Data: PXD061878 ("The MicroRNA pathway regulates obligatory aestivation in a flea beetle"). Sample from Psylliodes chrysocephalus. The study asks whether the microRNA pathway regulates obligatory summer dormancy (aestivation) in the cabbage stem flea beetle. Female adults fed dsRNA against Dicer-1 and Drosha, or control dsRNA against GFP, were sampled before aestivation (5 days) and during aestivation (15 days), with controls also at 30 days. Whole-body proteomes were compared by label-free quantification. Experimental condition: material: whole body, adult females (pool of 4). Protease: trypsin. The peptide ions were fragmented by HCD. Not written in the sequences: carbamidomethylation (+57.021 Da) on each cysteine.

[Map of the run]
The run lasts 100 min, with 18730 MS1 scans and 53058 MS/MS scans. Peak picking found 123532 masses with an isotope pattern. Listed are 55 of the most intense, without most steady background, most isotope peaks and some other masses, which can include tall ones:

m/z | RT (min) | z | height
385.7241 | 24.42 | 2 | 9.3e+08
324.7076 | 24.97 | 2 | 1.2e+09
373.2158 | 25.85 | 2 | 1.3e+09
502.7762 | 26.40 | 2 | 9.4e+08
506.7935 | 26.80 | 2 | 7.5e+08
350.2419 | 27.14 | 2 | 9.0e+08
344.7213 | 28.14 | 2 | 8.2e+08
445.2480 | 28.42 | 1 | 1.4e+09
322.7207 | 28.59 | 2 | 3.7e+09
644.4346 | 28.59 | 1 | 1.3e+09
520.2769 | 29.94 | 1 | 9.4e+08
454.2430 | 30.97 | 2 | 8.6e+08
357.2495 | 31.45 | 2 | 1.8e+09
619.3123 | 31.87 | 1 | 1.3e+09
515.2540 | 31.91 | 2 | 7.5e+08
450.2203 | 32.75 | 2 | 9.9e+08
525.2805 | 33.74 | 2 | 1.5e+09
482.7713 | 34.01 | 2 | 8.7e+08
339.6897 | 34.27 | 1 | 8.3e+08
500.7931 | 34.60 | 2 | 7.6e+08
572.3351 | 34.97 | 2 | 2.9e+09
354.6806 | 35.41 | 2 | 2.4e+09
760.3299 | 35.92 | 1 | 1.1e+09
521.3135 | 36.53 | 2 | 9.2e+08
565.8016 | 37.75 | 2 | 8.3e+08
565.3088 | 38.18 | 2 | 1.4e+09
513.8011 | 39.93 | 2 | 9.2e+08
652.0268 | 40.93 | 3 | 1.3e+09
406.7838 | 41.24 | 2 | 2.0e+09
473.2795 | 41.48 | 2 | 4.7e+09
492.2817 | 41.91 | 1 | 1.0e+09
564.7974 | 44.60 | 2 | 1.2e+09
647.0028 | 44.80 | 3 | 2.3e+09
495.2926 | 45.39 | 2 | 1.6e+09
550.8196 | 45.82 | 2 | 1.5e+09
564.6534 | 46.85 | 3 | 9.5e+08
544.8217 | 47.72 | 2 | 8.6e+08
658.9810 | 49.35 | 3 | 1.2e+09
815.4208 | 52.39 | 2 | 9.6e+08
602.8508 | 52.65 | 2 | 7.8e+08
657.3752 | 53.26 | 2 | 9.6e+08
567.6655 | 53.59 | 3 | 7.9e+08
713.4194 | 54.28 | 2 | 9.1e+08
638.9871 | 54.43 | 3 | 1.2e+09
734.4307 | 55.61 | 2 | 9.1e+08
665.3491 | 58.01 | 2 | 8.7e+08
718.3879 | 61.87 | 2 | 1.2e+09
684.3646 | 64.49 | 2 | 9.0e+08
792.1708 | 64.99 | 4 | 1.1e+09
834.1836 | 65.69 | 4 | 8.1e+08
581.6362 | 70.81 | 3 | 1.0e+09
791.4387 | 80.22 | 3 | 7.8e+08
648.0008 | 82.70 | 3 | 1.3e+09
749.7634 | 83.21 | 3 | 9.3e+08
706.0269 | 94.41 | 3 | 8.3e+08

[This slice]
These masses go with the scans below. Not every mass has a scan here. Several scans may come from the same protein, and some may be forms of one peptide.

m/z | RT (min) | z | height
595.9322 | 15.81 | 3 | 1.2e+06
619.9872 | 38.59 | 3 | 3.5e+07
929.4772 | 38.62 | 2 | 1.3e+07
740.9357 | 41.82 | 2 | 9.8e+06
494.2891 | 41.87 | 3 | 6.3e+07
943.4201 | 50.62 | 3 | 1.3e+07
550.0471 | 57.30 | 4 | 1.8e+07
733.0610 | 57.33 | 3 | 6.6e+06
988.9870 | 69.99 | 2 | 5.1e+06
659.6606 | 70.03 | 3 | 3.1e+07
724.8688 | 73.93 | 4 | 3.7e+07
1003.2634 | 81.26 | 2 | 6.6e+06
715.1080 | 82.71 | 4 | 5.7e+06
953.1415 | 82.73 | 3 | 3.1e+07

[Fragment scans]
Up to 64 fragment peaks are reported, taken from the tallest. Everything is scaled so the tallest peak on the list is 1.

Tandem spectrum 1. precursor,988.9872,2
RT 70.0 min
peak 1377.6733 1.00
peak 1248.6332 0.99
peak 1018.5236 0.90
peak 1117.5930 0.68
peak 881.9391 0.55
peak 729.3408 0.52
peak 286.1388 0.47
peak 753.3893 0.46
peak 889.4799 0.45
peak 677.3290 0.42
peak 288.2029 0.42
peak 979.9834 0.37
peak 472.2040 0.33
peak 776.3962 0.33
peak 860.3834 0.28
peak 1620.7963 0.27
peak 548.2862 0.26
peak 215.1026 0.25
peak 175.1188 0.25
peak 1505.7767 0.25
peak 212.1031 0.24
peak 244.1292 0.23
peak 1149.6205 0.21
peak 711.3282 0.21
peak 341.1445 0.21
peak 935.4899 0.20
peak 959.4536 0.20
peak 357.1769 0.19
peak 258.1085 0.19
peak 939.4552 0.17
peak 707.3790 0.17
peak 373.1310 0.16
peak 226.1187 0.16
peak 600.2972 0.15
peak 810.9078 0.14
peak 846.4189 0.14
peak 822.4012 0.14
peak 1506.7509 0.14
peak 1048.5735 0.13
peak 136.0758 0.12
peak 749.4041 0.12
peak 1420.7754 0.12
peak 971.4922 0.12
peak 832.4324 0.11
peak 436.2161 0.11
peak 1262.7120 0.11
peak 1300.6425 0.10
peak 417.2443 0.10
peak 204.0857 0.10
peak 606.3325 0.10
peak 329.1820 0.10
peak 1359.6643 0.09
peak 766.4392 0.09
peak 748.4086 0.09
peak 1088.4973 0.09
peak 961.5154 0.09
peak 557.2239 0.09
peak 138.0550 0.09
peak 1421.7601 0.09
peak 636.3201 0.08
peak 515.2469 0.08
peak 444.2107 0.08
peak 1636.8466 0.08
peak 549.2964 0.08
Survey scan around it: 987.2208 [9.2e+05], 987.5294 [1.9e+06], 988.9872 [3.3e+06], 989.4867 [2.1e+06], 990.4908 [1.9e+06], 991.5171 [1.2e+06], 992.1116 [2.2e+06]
Ion assignments: 1377.6733 -> y11, 1248.6332 -> y10, 1018.5236 -> y8, 1117.5930 -> y9, 881.9391 -> y15(2+), 729.3408 -> b7, 286.1388 -> b3, 753.3893 -> y12(2+), 889.4799 -> y7, 677.3290 -> y5, 288.2029 -> y2, 979.9834 -> precursor-H2O(2+), 472.2040 -> b5, 776.3962 -> y6, 860.3834 -> b8, 1620.7963 -> y13, 548.2862 -> y4, 215.1026 -> b2, 175.1188 -> y1, 1505.7767 -> y12, 244.1292 -> internal DK, 711.3282 -> b7-H2O, 959.4536 -> b9, 357.1769 -> b4, 258.1085 -> internal DAA, 939.4552 -> y16(2+), 600.2972 -> b6, 810.9078 -> y13(2+), 846.4189 -> y14(2+), 1300.6425 -> b12, 417.2443 -> y3, 329.1820 -> a4, 1359.6643 -> y11-H2O, 1088.4973 -> b10, 444.2107 -> a5
Proposed sequence: VDAADKEMVELVEMEIR
Match probability: 99%

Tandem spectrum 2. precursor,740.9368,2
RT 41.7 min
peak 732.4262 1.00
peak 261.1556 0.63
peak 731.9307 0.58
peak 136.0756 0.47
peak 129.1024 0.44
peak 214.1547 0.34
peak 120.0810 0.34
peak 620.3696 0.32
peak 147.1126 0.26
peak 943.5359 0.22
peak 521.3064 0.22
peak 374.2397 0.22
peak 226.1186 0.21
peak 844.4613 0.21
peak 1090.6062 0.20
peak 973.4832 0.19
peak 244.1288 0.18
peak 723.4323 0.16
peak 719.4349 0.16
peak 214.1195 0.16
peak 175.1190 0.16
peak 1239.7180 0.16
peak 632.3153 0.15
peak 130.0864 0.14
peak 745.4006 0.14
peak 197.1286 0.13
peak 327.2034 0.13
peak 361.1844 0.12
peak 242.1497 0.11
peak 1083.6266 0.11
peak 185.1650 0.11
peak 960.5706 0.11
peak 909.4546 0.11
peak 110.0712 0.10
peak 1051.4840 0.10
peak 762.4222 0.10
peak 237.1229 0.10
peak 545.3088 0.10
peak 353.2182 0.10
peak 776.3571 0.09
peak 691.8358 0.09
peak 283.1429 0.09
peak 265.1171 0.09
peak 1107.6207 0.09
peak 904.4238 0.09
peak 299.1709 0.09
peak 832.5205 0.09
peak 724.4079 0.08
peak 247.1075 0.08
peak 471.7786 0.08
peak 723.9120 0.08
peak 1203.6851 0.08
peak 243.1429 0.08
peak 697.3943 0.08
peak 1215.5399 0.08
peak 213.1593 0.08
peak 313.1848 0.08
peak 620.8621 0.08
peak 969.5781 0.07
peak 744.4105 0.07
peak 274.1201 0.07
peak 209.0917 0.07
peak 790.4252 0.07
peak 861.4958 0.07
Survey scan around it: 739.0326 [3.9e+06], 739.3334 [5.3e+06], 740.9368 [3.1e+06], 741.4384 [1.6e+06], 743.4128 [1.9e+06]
Ion assignments: 732.4262 -> precursor-NH3(2+), 261.1556 -> y2, 731.9307 -> precursor-H2O(2+), 129.1024 -> y1-H2O, 214.1547 -> a2, 120.0810 -> Imm-F, 620.3696 -> y5, 147.1126 -> y1, 943.5359 -> b9-NH3, 521.3064 -> y4, 374.2397 -> y3, 844.4613 -> b8-NH3, 1090.6062 -> b10-NH3, 244.1288 -> y2-NH3, 719.4349 -> y6, 214.1195 -> internal VN, 1239.7180 -> y11, 632.3153 -> b6-NH3, 130.0864 -> y1-NH3, 745.4006 -> b7-NH3, 242.1497 -> b2, 1083.6266 -> y9, 185.1650 -> internal IV-CO, 960.5706 -> b9, 110.0712 -> Imm-H, 762.4222 -> b7, 545.3088 -> b10-H2O(2+), 1107.6207 -> b10, 299.1709 -> b3, 832.5205 -> y7, 471.7786 -> b9-H2O(2+), 1203.6851 -> b11-NH3, 243.1429 -> y2-H2O, 213.1593 -> internal IV, 969.5781 -> y8, 744.4105 -> b7-H2O, 861.4958 -> b8
Proposed sequence: QIGVNHIVVFINK
Match probability: 99%

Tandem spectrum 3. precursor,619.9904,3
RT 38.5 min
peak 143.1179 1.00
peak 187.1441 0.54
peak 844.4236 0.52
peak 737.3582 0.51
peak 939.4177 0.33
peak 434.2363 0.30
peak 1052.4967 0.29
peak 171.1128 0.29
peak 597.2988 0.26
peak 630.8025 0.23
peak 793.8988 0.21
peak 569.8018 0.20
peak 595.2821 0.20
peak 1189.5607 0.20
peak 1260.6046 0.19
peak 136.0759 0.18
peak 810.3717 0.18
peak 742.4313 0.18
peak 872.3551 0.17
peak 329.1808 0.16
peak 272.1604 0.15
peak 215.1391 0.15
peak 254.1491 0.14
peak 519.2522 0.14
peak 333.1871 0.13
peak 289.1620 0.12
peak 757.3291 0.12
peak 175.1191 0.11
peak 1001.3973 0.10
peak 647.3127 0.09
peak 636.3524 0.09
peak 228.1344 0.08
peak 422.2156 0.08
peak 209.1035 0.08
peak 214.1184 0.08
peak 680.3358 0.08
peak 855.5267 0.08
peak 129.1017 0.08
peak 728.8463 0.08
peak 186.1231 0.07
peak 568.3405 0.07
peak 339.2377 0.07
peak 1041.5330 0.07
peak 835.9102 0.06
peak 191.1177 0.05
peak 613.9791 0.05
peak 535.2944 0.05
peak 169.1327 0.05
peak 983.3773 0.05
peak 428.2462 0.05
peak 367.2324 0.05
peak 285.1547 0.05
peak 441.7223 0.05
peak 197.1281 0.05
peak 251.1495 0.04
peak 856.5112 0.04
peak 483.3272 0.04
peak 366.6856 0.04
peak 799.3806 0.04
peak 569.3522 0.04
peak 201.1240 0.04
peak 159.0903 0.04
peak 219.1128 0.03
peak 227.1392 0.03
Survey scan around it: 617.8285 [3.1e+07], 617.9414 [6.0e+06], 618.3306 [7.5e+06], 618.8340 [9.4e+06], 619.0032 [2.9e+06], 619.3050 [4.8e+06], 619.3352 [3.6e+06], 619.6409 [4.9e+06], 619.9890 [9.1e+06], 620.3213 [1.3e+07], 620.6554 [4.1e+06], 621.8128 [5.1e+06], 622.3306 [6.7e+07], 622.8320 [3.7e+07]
Ion assignments: 143.1179 -> a2, 187.1441 -> internal IT-CO, 844.4236 -> y14(2+), 737.3582 -> y12(2+), 939.4177 -> y7, 1052.4967 -> y8, 171.1128 -> b2, 630.8025 -> y10(2+), 793.8988 -> y13(2+), 595.2821 -> y9(2+), 1189.5607 -> y9, 1260.6046 -> y10, 136.0759 -> Imm-Y, 810.3717 -> y6, 329.1808 -> internal TIN, 272.1604 -> b3, 215.1391 -> internal IT, 254.1491 -> b3-H2O, 519.2522 -> y4, 289.1620 -> y2, 175.1191 -> y1, 647.3127 -> y5, 228.1344 -> internal IN, 422.2156 -> internal NVAH, 209.1035 -> internal AH, 214.1184 -> internal NV, 680.3358 -> y11(2+), 728.8463 -> y12-NH3(2+), 186.1231 -> internal NV-CO, 835.9102 -> y14-NH3(2+), 613.9791 -> precursor-H2O(3+), 367.2324 -> b4-H2O, 285.1547 -> internal NVA, 197.1281 -> internal IT-H2O, 251.1495 -> internal HI
Proposed sequence: GITINVAHIEYQTENR
Match probability: 90%

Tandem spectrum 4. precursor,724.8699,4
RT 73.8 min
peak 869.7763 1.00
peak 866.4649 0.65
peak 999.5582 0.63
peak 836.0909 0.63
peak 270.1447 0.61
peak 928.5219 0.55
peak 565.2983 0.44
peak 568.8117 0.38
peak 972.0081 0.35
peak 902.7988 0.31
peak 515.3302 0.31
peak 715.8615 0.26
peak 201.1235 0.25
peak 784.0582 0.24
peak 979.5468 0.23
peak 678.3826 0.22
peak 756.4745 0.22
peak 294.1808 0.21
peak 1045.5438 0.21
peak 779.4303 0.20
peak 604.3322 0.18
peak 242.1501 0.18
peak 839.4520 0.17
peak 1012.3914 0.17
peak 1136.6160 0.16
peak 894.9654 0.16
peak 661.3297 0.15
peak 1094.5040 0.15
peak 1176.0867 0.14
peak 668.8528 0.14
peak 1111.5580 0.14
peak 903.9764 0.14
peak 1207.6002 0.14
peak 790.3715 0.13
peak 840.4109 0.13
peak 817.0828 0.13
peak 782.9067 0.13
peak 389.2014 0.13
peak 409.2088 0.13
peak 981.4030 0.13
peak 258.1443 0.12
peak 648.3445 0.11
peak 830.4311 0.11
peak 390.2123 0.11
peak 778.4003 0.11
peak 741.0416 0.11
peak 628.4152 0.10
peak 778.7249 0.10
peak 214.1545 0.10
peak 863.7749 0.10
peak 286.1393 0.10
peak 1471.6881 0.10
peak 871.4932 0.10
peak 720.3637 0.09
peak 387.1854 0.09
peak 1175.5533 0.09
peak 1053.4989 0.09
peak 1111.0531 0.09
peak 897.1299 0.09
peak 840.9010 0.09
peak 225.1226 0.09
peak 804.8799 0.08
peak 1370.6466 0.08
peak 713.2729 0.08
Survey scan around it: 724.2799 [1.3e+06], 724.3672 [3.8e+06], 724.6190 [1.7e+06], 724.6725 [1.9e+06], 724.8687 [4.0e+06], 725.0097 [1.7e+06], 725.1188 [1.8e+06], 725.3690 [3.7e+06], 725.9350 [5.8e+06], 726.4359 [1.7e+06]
Ion assignments: 869.7763 -> y24(3+), 999.5582 -> y10, 836.0909 -> y23(3+), 270.1447 -> b3-H2O, 928.5219 -> y9, 568.8117 -> y11(2+), 972.0081 -> y18(2+), 902.7988 -> y25(3+), 515.3302 -> y5, 201.1235 -> internal TV, 784.0582 -> y21(3+), 756.4745 -> y7, 1045.5438 -> y19(2+), 604.3322 -> y12(2+), 242.1501 -> internal QL, 839.4520 -> y16(2+), 1136.6160 -> y11, 894.9654 -> y17-NH3(2+), 668.8528 -> y13(2+), 1111.5580 -> y20(2+) isotope, 817.0828 -> y22(3+), 782.9067 -> y15(2+), 389.2014 -> b4, 258.1443 -> internal VTG, 648.3445 -> y18(3+), 741.0416 -> y20(3+), 628.4152 -> y6, 214.1545 -> internal QL-CO, 286.1393 -> internal GVE, 871.4932 -> y8, 387.1854 -> internal TGVE, 1111.0531 -> y20(2+)
Proposed sequence: STVTGVEMFHQLLDEAHAGDQIGALVR via the M+2 peak
Match probability: 99%

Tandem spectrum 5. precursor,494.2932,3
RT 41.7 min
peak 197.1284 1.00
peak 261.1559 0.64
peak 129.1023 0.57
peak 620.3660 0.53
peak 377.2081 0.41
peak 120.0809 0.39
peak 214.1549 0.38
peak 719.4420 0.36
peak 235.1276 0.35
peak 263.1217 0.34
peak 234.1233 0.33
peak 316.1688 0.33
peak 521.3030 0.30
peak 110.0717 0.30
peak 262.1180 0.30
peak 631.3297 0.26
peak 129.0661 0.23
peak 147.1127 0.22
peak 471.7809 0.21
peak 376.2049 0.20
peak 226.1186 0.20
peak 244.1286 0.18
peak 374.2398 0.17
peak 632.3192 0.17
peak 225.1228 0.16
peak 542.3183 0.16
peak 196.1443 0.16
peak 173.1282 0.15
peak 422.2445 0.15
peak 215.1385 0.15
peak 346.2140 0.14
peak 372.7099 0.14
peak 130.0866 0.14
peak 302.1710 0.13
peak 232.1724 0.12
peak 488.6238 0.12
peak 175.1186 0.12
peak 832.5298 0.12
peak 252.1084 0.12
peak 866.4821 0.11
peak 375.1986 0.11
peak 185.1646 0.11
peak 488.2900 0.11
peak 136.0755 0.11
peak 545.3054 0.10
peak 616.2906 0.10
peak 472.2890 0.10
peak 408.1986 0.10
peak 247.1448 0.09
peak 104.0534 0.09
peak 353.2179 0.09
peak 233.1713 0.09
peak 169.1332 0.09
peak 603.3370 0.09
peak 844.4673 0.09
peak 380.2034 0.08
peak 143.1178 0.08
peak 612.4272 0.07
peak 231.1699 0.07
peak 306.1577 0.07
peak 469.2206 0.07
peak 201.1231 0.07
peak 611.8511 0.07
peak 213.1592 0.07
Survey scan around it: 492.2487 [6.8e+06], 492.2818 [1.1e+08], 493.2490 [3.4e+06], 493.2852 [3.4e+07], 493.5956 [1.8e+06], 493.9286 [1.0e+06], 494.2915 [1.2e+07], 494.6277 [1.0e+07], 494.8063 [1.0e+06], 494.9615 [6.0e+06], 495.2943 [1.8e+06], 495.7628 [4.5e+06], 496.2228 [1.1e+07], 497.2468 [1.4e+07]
The same neutral mass as scan 2, in a different charge state and at about the same time. The peaks in common include that scan's y1, y2, y3, y4, y6 and y7.
Ion assignments: 261.1559 -> y2, 129.1023 -> y1-H2O, 120.0809 -> Imm-F, 214.1549 -> a2, 719.4420 -> y6, 316.1688 -> b6-H2O(2+), 521.3030 -> y4, 110.0717 -> Imm-H, 631.3297 -> b6-H2O, 147.1127 -> y1, 471.7809 -> b9-H2O(2+), 244.1286 -> y2-NH3, 374.2398 -> y3, 632.3192 -> b6-NH3, 225.1228 -> b2-NH3, 542.3183 -> y9(2+), 422.2445 -> b8-H2O(2+), 346.2140 -> internal VVF, 372.7099 -> b7-H2O(2+), 130.0866 -> y1-NH3, 488.6238 -> precursor-H2O(3+) isotope, 832.5298 -> y7, 252.1084 -> internal NH, 185.1646 -> internal IV-CO, 488.2900 -> precursor-H2O(3+), 408.1986 -> internal GVNH, 247.1448 -> internal VF, 844.4673 -> b8-NH3, 611.8511 -> y11-NH3(2+), 213.1592 -> internal IV
Proposed sequence: QIGVNHIVVFINK
Match probability: 99%

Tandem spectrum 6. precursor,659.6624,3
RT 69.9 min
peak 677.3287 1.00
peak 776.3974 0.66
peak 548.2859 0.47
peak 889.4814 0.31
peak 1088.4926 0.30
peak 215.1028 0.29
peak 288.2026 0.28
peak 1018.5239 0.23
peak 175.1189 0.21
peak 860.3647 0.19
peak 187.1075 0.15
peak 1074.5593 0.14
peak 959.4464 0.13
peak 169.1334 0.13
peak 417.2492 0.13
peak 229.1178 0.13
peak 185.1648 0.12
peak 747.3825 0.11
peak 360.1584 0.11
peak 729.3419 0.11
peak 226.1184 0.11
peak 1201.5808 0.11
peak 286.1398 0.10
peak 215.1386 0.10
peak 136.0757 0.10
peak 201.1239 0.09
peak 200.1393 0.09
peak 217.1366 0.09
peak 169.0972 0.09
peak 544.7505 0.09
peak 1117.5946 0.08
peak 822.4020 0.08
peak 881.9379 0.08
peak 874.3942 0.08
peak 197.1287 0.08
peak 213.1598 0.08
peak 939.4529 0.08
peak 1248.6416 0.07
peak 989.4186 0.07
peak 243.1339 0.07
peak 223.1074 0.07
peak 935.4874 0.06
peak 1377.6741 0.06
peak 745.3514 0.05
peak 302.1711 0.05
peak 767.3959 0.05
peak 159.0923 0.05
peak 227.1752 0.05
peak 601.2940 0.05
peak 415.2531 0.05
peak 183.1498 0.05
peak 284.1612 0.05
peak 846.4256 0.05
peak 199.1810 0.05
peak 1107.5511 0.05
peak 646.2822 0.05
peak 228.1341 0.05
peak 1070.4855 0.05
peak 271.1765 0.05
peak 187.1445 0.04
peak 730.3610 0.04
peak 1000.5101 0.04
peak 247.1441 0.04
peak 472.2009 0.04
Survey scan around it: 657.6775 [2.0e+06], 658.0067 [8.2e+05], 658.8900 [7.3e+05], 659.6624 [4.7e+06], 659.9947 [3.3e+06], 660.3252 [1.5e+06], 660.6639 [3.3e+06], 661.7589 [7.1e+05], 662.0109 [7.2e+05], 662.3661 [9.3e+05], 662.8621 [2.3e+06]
Same neutral mass as scan 1, at another charge and at about the same time. Recurring here: that scan's y7, y8, y9, y10, y11, y14(2+), y15(2+) and y16(2+).
Ion assignments: 677.3287 -> y5, 776.3974 -> y6, 548.2859 -> y4, 889.4814 -> y7, 1088.4926 -> b10, 215.1028 -> b2, 288.2026 -> y2, 1018.5239 -> y8, 175.1189 -> y1, 187.1075 -> a2, 959.4464 -> b9, 417.2492 -> y3, 229.1178 -> internal VE, 185.1648 -> internal LV-CO, 360.1584 -> internal EMV, 729.3419 -> b7, 1201.5808 -> b11, 286.1398 -> b3, 215.1386 -> internal EL-CO, 201.1239 -> internal VE-CO, 544.7505 -> b10(2+), 1117.5946 -> y9, 881.9379 -> y15(2+), 213.1598 -> internal LV, 939.4529 -> y16(2+), 1248.6416 -> y10, 243.1339 -> internal EL, 1377.6741 -> y11, 601.2940 -> b11(2+), 846.4256 -> y14(2+), 1070.4855 -> b10-H2O, 271.1765 -> y2-NH3, 1000.5101 -> y8-H2O, 472.2009 -> b5
Proposed sequence: VDAADKEMVELVEMEIR
Match probability: 99%

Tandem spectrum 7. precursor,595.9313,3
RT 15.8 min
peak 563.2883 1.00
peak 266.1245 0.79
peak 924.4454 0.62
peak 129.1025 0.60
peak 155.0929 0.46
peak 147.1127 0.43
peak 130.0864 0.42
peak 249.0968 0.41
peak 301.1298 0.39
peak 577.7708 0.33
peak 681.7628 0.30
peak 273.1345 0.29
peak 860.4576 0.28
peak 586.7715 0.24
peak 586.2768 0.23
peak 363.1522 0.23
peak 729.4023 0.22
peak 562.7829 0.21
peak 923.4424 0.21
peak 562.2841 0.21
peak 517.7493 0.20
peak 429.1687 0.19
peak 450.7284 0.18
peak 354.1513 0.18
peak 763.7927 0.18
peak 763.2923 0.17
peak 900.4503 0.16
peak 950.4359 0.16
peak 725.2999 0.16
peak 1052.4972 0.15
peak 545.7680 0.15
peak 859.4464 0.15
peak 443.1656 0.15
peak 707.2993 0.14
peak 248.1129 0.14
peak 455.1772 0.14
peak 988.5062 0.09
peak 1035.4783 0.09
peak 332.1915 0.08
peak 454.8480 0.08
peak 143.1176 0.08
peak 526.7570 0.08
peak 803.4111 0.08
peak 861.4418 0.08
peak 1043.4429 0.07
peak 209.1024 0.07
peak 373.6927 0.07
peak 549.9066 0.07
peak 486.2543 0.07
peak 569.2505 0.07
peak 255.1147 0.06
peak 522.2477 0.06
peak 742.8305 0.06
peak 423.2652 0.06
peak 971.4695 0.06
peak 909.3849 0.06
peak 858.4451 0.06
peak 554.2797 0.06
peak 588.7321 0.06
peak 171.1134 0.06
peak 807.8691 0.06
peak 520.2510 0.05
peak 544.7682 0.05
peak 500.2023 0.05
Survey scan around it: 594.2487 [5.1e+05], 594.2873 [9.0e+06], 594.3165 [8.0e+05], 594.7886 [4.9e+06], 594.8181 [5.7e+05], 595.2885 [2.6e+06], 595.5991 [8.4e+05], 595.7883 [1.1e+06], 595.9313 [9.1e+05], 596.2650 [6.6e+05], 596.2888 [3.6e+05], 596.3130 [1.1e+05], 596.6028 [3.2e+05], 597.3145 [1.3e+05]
Ion assignments: 266.1245 -> internal GHA, 129.1025 -> y1-H2O, 147.1127 -> y1, 130.0864 -> y1-NH3, 301.1298 -> b2, 681.7628 -> b12(2+), 273.1345 -> a2, 363.1522 -> b6(2+), 450.7284 -> y8(2+), 354.1513 -> b3-H2O, 763.7927 -> b13(2+) isotope, 763.2923 -> b13(2+), 900.4503 -> y8, 725.2999 -> b6, 443.1656 -> b7(2+), 707.2993 -> y12(2+), 803.4111 -> y7, 1043.4429 -> y9-NH3, 373.6927 -> y6(2+), 549.9066 -> y14(3+), 255.1147 -> b4(2+), 742.8305 -> y13(2+), 423.2652 -> y3, 588.7321 -> b10(2+)
Proposed sequence: HYAHTDCPGHADYIK via the M+1 peak
Match probability: 99%

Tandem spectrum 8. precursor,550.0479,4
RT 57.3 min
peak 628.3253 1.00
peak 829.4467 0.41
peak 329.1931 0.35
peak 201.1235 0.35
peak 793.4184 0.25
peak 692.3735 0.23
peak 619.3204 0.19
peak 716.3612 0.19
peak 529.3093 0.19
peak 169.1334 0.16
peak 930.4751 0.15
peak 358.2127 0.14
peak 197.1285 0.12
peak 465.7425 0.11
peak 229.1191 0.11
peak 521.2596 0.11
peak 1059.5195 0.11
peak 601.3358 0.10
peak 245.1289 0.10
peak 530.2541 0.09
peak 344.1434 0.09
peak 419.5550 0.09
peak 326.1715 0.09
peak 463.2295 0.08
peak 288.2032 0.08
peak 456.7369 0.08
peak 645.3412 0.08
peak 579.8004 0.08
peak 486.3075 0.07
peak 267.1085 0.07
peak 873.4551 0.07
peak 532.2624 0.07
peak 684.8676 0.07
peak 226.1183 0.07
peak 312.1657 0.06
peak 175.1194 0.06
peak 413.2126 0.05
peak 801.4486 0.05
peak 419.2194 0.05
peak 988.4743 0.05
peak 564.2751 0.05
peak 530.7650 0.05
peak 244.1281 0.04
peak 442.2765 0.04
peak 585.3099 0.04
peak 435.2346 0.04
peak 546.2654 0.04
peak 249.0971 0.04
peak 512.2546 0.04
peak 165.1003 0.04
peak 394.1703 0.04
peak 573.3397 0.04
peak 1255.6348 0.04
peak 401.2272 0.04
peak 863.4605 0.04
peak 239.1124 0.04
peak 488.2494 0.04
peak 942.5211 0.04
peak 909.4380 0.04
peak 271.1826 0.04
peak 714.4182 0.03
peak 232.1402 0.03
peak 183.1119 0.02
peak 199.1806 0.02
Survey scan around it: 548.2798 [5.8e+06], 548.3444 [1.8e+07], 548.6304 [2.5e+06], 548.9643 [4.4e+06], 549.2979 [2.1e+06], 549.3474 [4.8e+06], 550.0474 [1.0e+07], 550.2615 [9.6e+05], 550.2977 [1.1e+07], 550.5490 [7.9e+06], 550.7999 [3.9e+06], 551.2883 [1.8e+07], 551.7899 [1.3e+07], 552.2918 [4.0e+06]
Ion assignments: 628.3253 -> y11(2+), 829.4467 -> b7, 329.1931 -> y3, 201.1235 -> a2, 793.4184 -> y7, 692.3735 -> y6, 619.3204 -> y11-H2O(2+), 716.3612 -> b6, 529.3093 -> y5, 169.1334 -> internal PV-CO, 930.4751 -> y8, 358.2127 -> internal PFL, 197.1285 -> internal PV, 465.7425 -> y8(2+), 229.1191 -> b2, 521.2596 -> y9-H2O(2+), 1059.5195 -> y9, 245.1289 -> internal PF, 344.1434 -> b3, 326.1715 -> internal PVE, 463.2295 -> internal PVEH, 456.7369 -> y8-H2O(2+), 579.8004 -> y10(2+), 486.3075 -> internal KPFL, 267.1085 -> internal EH, 684.8676 -> y12(2+), 312.1657 -> y3-NH3, 175.1194 -> y1, 801.4486 -> a7, 419.2194 -> y11(3+), 564.2751 -> internal PVEHT, 244.1281 -> internal DK, 442.2765 -> y4, 249.0971 -> internal EH-H2O, 165.1003 -> y3(2+), 1255.6348 -> y11, 863.4605 -> y15(2+), 239.1124 -> internal HT, 488.2494 -> internal DKPF, 942.5211 -> b8, 232.1402 -> y2
Proposed sequence: DLDKPFLLPVEHTYSIPGR
Match probability: 99%

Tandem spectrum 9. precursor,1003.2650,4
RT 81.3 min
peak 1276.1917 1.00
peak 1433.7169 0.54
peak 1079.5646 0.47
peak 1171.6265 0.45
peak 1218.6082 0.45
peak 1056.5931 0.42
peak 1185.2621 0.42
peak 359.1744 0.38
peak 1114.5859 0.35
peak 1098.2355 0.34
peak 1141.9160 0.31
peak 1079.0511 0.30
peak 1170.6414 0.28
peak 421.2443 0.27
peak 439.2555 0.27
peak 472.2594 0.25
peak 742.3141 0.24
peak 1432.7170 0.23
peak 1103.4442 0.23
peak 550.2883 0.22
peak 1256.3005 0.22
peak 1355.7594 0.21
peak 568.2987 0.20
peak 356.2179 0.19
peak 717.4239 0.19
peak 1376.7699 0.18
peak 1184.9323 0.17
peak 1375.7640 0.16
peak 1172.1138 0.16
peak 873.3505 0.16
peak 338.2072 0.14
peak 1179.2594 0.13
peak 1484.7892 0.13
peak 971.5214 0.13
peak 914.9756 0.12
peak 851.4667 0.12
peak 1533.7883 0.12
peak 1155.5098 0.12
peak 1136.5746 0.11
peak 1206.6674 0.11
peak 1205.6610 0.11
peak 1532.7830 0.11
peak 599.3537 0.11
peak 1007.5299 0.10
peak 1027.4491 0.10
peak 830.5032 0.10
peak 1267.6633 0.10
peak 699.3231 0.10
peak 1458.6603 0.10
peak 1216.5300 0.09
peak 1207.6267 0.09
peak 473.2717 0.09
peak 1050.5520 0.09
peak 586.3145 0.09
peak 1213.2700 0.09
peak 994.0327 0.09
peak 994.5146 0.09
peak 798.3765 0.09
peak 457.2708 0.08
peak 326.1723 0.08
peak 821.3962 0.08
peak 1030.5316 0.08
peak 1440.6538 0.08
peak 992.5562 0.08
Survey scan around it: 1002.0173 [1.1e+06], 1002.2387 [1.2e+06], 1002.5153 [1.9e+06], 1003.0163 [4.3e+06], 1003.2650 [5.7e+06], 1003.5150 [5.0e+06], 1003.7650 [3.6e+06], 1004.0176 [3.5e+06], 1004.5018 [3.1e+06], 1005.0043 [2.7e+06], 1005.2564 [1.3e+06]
Ion assignments: 1276.1917 -> y25(2+), 1218.6082 -> y35(3+), 1056.5931 -> y10, 1185.2621 -> y34(3+) isotope, 1114.5859 -> y22(2+), 1098.2355 -> y32(3+), 1141.9160 -> y33(3+), 1079.0511 -> y21(2+), 1170.6414 -> y11, 439.2555 -> b4-H2O, 1256.3005 -> y36(3+), 1355.7594 -> y13, 568.2987 -> b5-H2O, 356.2179 -> b3, 717.4239 -> y7, 1184.9323 -> y34(3+), 338.2072 -> b3-H2O, 1484.7892 -> y14, 971.5214 -> y18(2+), 914.9756 -> y17(2+), 830.5032 -> y8, 1267.6633 -> y25-NH3(2+), 1458.6603 -> b13, 1050.5520 -> y20(2+), 586.3145 -> b5, 457.2708 -> b4, 1440.6538 -> b13-H2O
Proposed sequence: ELLTEMGFDGDHIPIIAGSALCALEGKNPEIGSEAILK via the M+1 peak
Match probability: 90%

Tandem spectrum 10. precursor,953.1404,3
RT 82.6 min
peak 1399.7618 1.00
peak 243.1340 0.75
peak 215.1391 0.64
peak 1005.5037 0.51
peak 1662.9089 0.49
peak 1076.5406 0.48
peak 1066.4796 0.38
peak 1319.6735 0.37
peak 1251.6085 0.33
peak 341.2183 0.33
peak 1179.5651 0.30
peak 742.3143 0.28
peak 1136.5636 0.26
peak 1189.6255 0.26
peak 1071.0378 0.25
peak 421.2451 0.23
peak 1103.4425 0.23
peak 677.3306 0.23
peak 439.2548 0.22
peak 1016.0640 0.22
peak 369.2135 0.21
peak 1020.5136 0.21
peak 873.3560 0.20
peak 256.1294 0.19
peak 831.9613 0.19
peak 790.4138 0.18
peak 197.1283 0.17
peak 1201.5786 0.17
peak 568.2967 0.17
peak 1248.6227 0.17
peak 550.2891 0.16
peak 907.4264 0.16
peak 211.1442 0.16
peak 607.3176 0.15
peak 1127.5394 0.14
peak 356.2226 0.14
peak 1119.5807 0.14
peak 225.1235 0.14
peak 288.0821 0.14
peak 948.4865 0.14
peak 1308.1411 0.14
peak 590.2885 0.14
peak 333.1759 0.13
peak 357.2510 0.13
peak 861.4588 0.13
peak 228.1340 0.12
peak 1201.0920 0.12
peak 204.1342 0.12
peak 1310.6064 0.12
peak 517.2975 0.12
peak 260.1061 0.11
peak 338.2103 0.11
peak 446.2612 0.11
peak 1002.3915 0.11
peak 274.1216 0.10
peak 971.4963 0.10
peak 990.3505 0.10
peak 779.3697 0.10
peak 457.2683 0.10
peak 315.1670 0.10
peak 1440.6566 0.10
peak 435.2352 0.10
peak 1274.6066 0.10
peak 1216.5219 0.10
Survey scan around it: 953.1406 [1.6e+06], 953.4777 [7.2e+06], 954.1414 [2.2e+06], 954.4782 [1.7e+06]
Ion assignments: 1399.7618 -> y14, 243.1340 -> b2, 215.1391 -> a2, 1005.5037 -> y10, 1076.5406 -> y11, 1251.6085 -> y24(2+), 1136.5636 -> y22(2+), 1189.6255 -> y12, 1071.0378 -> y21(2+), 677.3306 -> y6, 439.2548 -> b4-H2O, 790.4138 -> y7, 568.2967 -> b5-H2O, 211.1442 -> internal IP, 356.2226 -> b3, 225.1235 -> b2-H2O, 288.0821 -> internal DGD, 948.4865 -> y9, 1308.1411 -> y25(2+), 333.1759 -> y3, 861.4588 -> y8, 1201.0920 -> y23(2+), 204.1342 -> y2, 517.2975 -> y5, 338.2103 -> b3-H2O, 446.2612 -> y4, 274.1216 -> internal LC, 457.2683 -> b4, 315.1670 -> y3-H2O, 1440.6566 -> b13-H2O
Proposed sequence: ELLTEMGFDGDHIPIIAGSALCALEGK
Match probability: 99%
Likely co-fragmented peptide: HLDQLTDDQIMQLNLPTGIPFVYTLDDNLKPIK (4+), giving 357.2510 -> y3, 607.3176 -> b5, 1066.4796 -> b9, 1179.5651 -> b10, 1310.6064 -> b11, 1662.9089 -> y14

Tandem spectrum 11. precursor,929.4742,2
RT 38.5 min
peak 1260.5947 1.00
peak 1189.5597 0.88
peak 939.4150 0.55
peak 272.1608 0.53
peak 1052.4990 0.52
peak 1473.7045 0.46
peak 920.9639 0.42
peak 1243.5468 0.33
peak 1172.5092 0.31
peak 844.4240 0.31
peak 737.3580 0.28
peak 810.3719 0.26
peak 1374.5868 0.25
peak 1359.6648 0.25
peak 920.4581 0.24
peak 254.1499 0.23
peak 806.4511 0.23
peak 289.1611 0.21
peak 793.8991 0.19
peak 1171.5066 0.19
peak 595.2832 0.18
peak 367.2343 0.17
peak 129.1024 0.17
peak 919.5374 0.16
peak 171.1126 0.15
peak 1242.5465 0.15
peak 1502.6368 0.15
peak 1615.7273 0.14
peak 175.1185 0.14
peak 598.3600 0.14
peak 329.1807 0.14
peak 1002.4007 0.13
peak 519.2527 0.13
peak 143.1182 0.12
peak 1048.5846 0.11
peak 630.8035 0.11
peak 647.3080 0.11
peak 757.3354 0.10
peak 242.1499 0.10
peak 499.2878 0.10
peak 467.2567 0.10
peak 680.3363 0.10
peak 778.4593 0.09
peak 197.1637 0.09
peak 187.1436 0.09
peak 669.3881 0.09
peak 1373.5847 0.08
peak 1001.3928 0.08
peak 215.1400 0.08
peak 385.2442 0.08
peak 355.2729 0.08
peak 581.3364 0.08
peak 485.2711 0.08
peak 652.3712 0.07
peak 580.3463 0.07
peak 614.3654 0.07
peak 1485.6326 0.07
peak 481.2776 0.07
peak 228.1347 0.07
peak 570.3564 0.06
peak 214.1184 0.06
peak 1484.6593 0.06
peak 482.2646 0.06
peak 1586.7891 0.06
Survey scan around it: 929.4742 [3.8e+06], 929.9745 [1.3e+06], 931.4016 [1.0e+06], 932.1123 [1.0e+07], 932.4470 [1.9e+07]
Same neutral mass as scan 3, at another charge and at about the same time. Shared peaks include that scan's y9, y9(2+), y10, y10(2+), y11(2+), y12(2+), y13(2+) and y14(2+).
Ion assignments: 1260.5947 -> y10, 1189.5597 -> y9, 939.4150 -> y7, 272.1608 -> b3, 1052.4990 -> y8, 1473.7045 -> y12, 920.9639 -> precursor-NH3(2+), 844.4240 -> y14(2+), 737.3580 -> y12(2+), 810.3719 -> y6, 1359.6648 -> y11, 254.1499 -> b3-H2O, 806.4511 -> b8, 289.1611 -> y2, 793.8991 -> y13(2+), 595.2832 -> y9(2+), 367.2343 -> b4-H2O, 919.5374 -> b9, 171.1126 -> b2, 175.1185 -> y1, 598.3600 -> b6, 329.1807 -> internal TIN, 519.2527 -> y4, 143.1182 -> a2, 1048.5846 -> b10, 630.8035 -> y10(2+), 647.3080 -> y5, 499.2878 -> b5, 680.3363 -> y11(2+), 778.4593 -> a8, 187.1436 -> internal IT-CO, 669.3881 -> b7, 215.1400 -> internal IT, 385.2442 -> b4, 652.3712 -> b7-NH3, 580.3463 -> b6-H2O, 481.2776 -> b5-H2O, 228.1347 -> internal IN, 570.3564 -> a6, 214.1184 -> internal NV, 482.2646 -> b5-NH3, 1586.7891 -> y13
Proposed sequence: GITINVAHIEYQTENR
Match probability: 99%

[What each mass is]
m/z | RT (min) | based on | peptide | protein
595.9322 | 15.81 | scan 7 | HYAHTDCPGHADYIK via the M+1 peak | Elongation factor Tu (A0A9P0G7E2)
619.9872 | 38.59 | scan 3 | GITINVAHIEYQTENR | Elongation factor Tu (A0A9P0G7E2)
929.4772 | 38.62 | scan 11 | GITINVAHIEYQTENR | Elongation factor Tu (A0A9P0G7E2)
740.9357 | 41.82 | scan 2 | QIGVNHIVVFINK | Elongation factor Tu (A0A9P0G7E2)
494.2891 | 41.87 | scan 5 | QIGVNHIVVFINK | Elongation factor Tu (A0A9P0G7E2)
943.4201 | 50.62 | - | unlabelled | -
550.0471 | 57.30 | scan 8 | DLDKPFLLPVEHTYSIPGR | Elongation factor Tu (A0A9P0G7E2)
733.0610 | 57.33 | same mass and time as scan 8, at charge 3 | DLDKPFLLPVEHTYSIPGR | Elongation factor Tu (A0A9P0G7E2)
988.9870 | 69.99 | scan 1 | VDAADKEMVELVEMEIR | Elongation factor Tu (A0A9P0G7E2)
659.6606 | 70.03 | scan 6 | VDAADKEMVELVEMEIR | Elongation factor Tu (A0A9P0G7E2)
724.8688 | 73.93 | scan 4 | STVTGVEMFHQLLDEAHAGDQIGALVR via the M+2 peak | Elongation factor Tu (A0A9P0G7E2)
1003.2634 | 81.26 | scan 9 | ELLTEMGFDGDHIPIIAGSALCALEGKNPEIGSEAILK via the M+1 peak | Elongation factor Tu (A0A9P0G7E2)
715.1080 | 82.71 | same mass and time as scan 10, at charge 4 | ELLTEMGFDGDHIPIIAGSALCALEGK | Elongation factor Tu (A0A9P0G7E2)
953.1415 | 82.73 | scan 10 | ELLTEMGFDGDHIPIIAGSALCALEGK | Elongation factor Tu (A0A9P0G7E2)

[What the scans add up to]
- Scans 1, 2, 3, 4, 5, 6, 7, 8, 9, 10 and 11: 8 peptides of Elongation factor Tu (PSYICH_LOCUS1584, A0A9P0G7E2). These scans cover residues 110-140, 175-242, 257-275 and 305-331 of its 469 residues.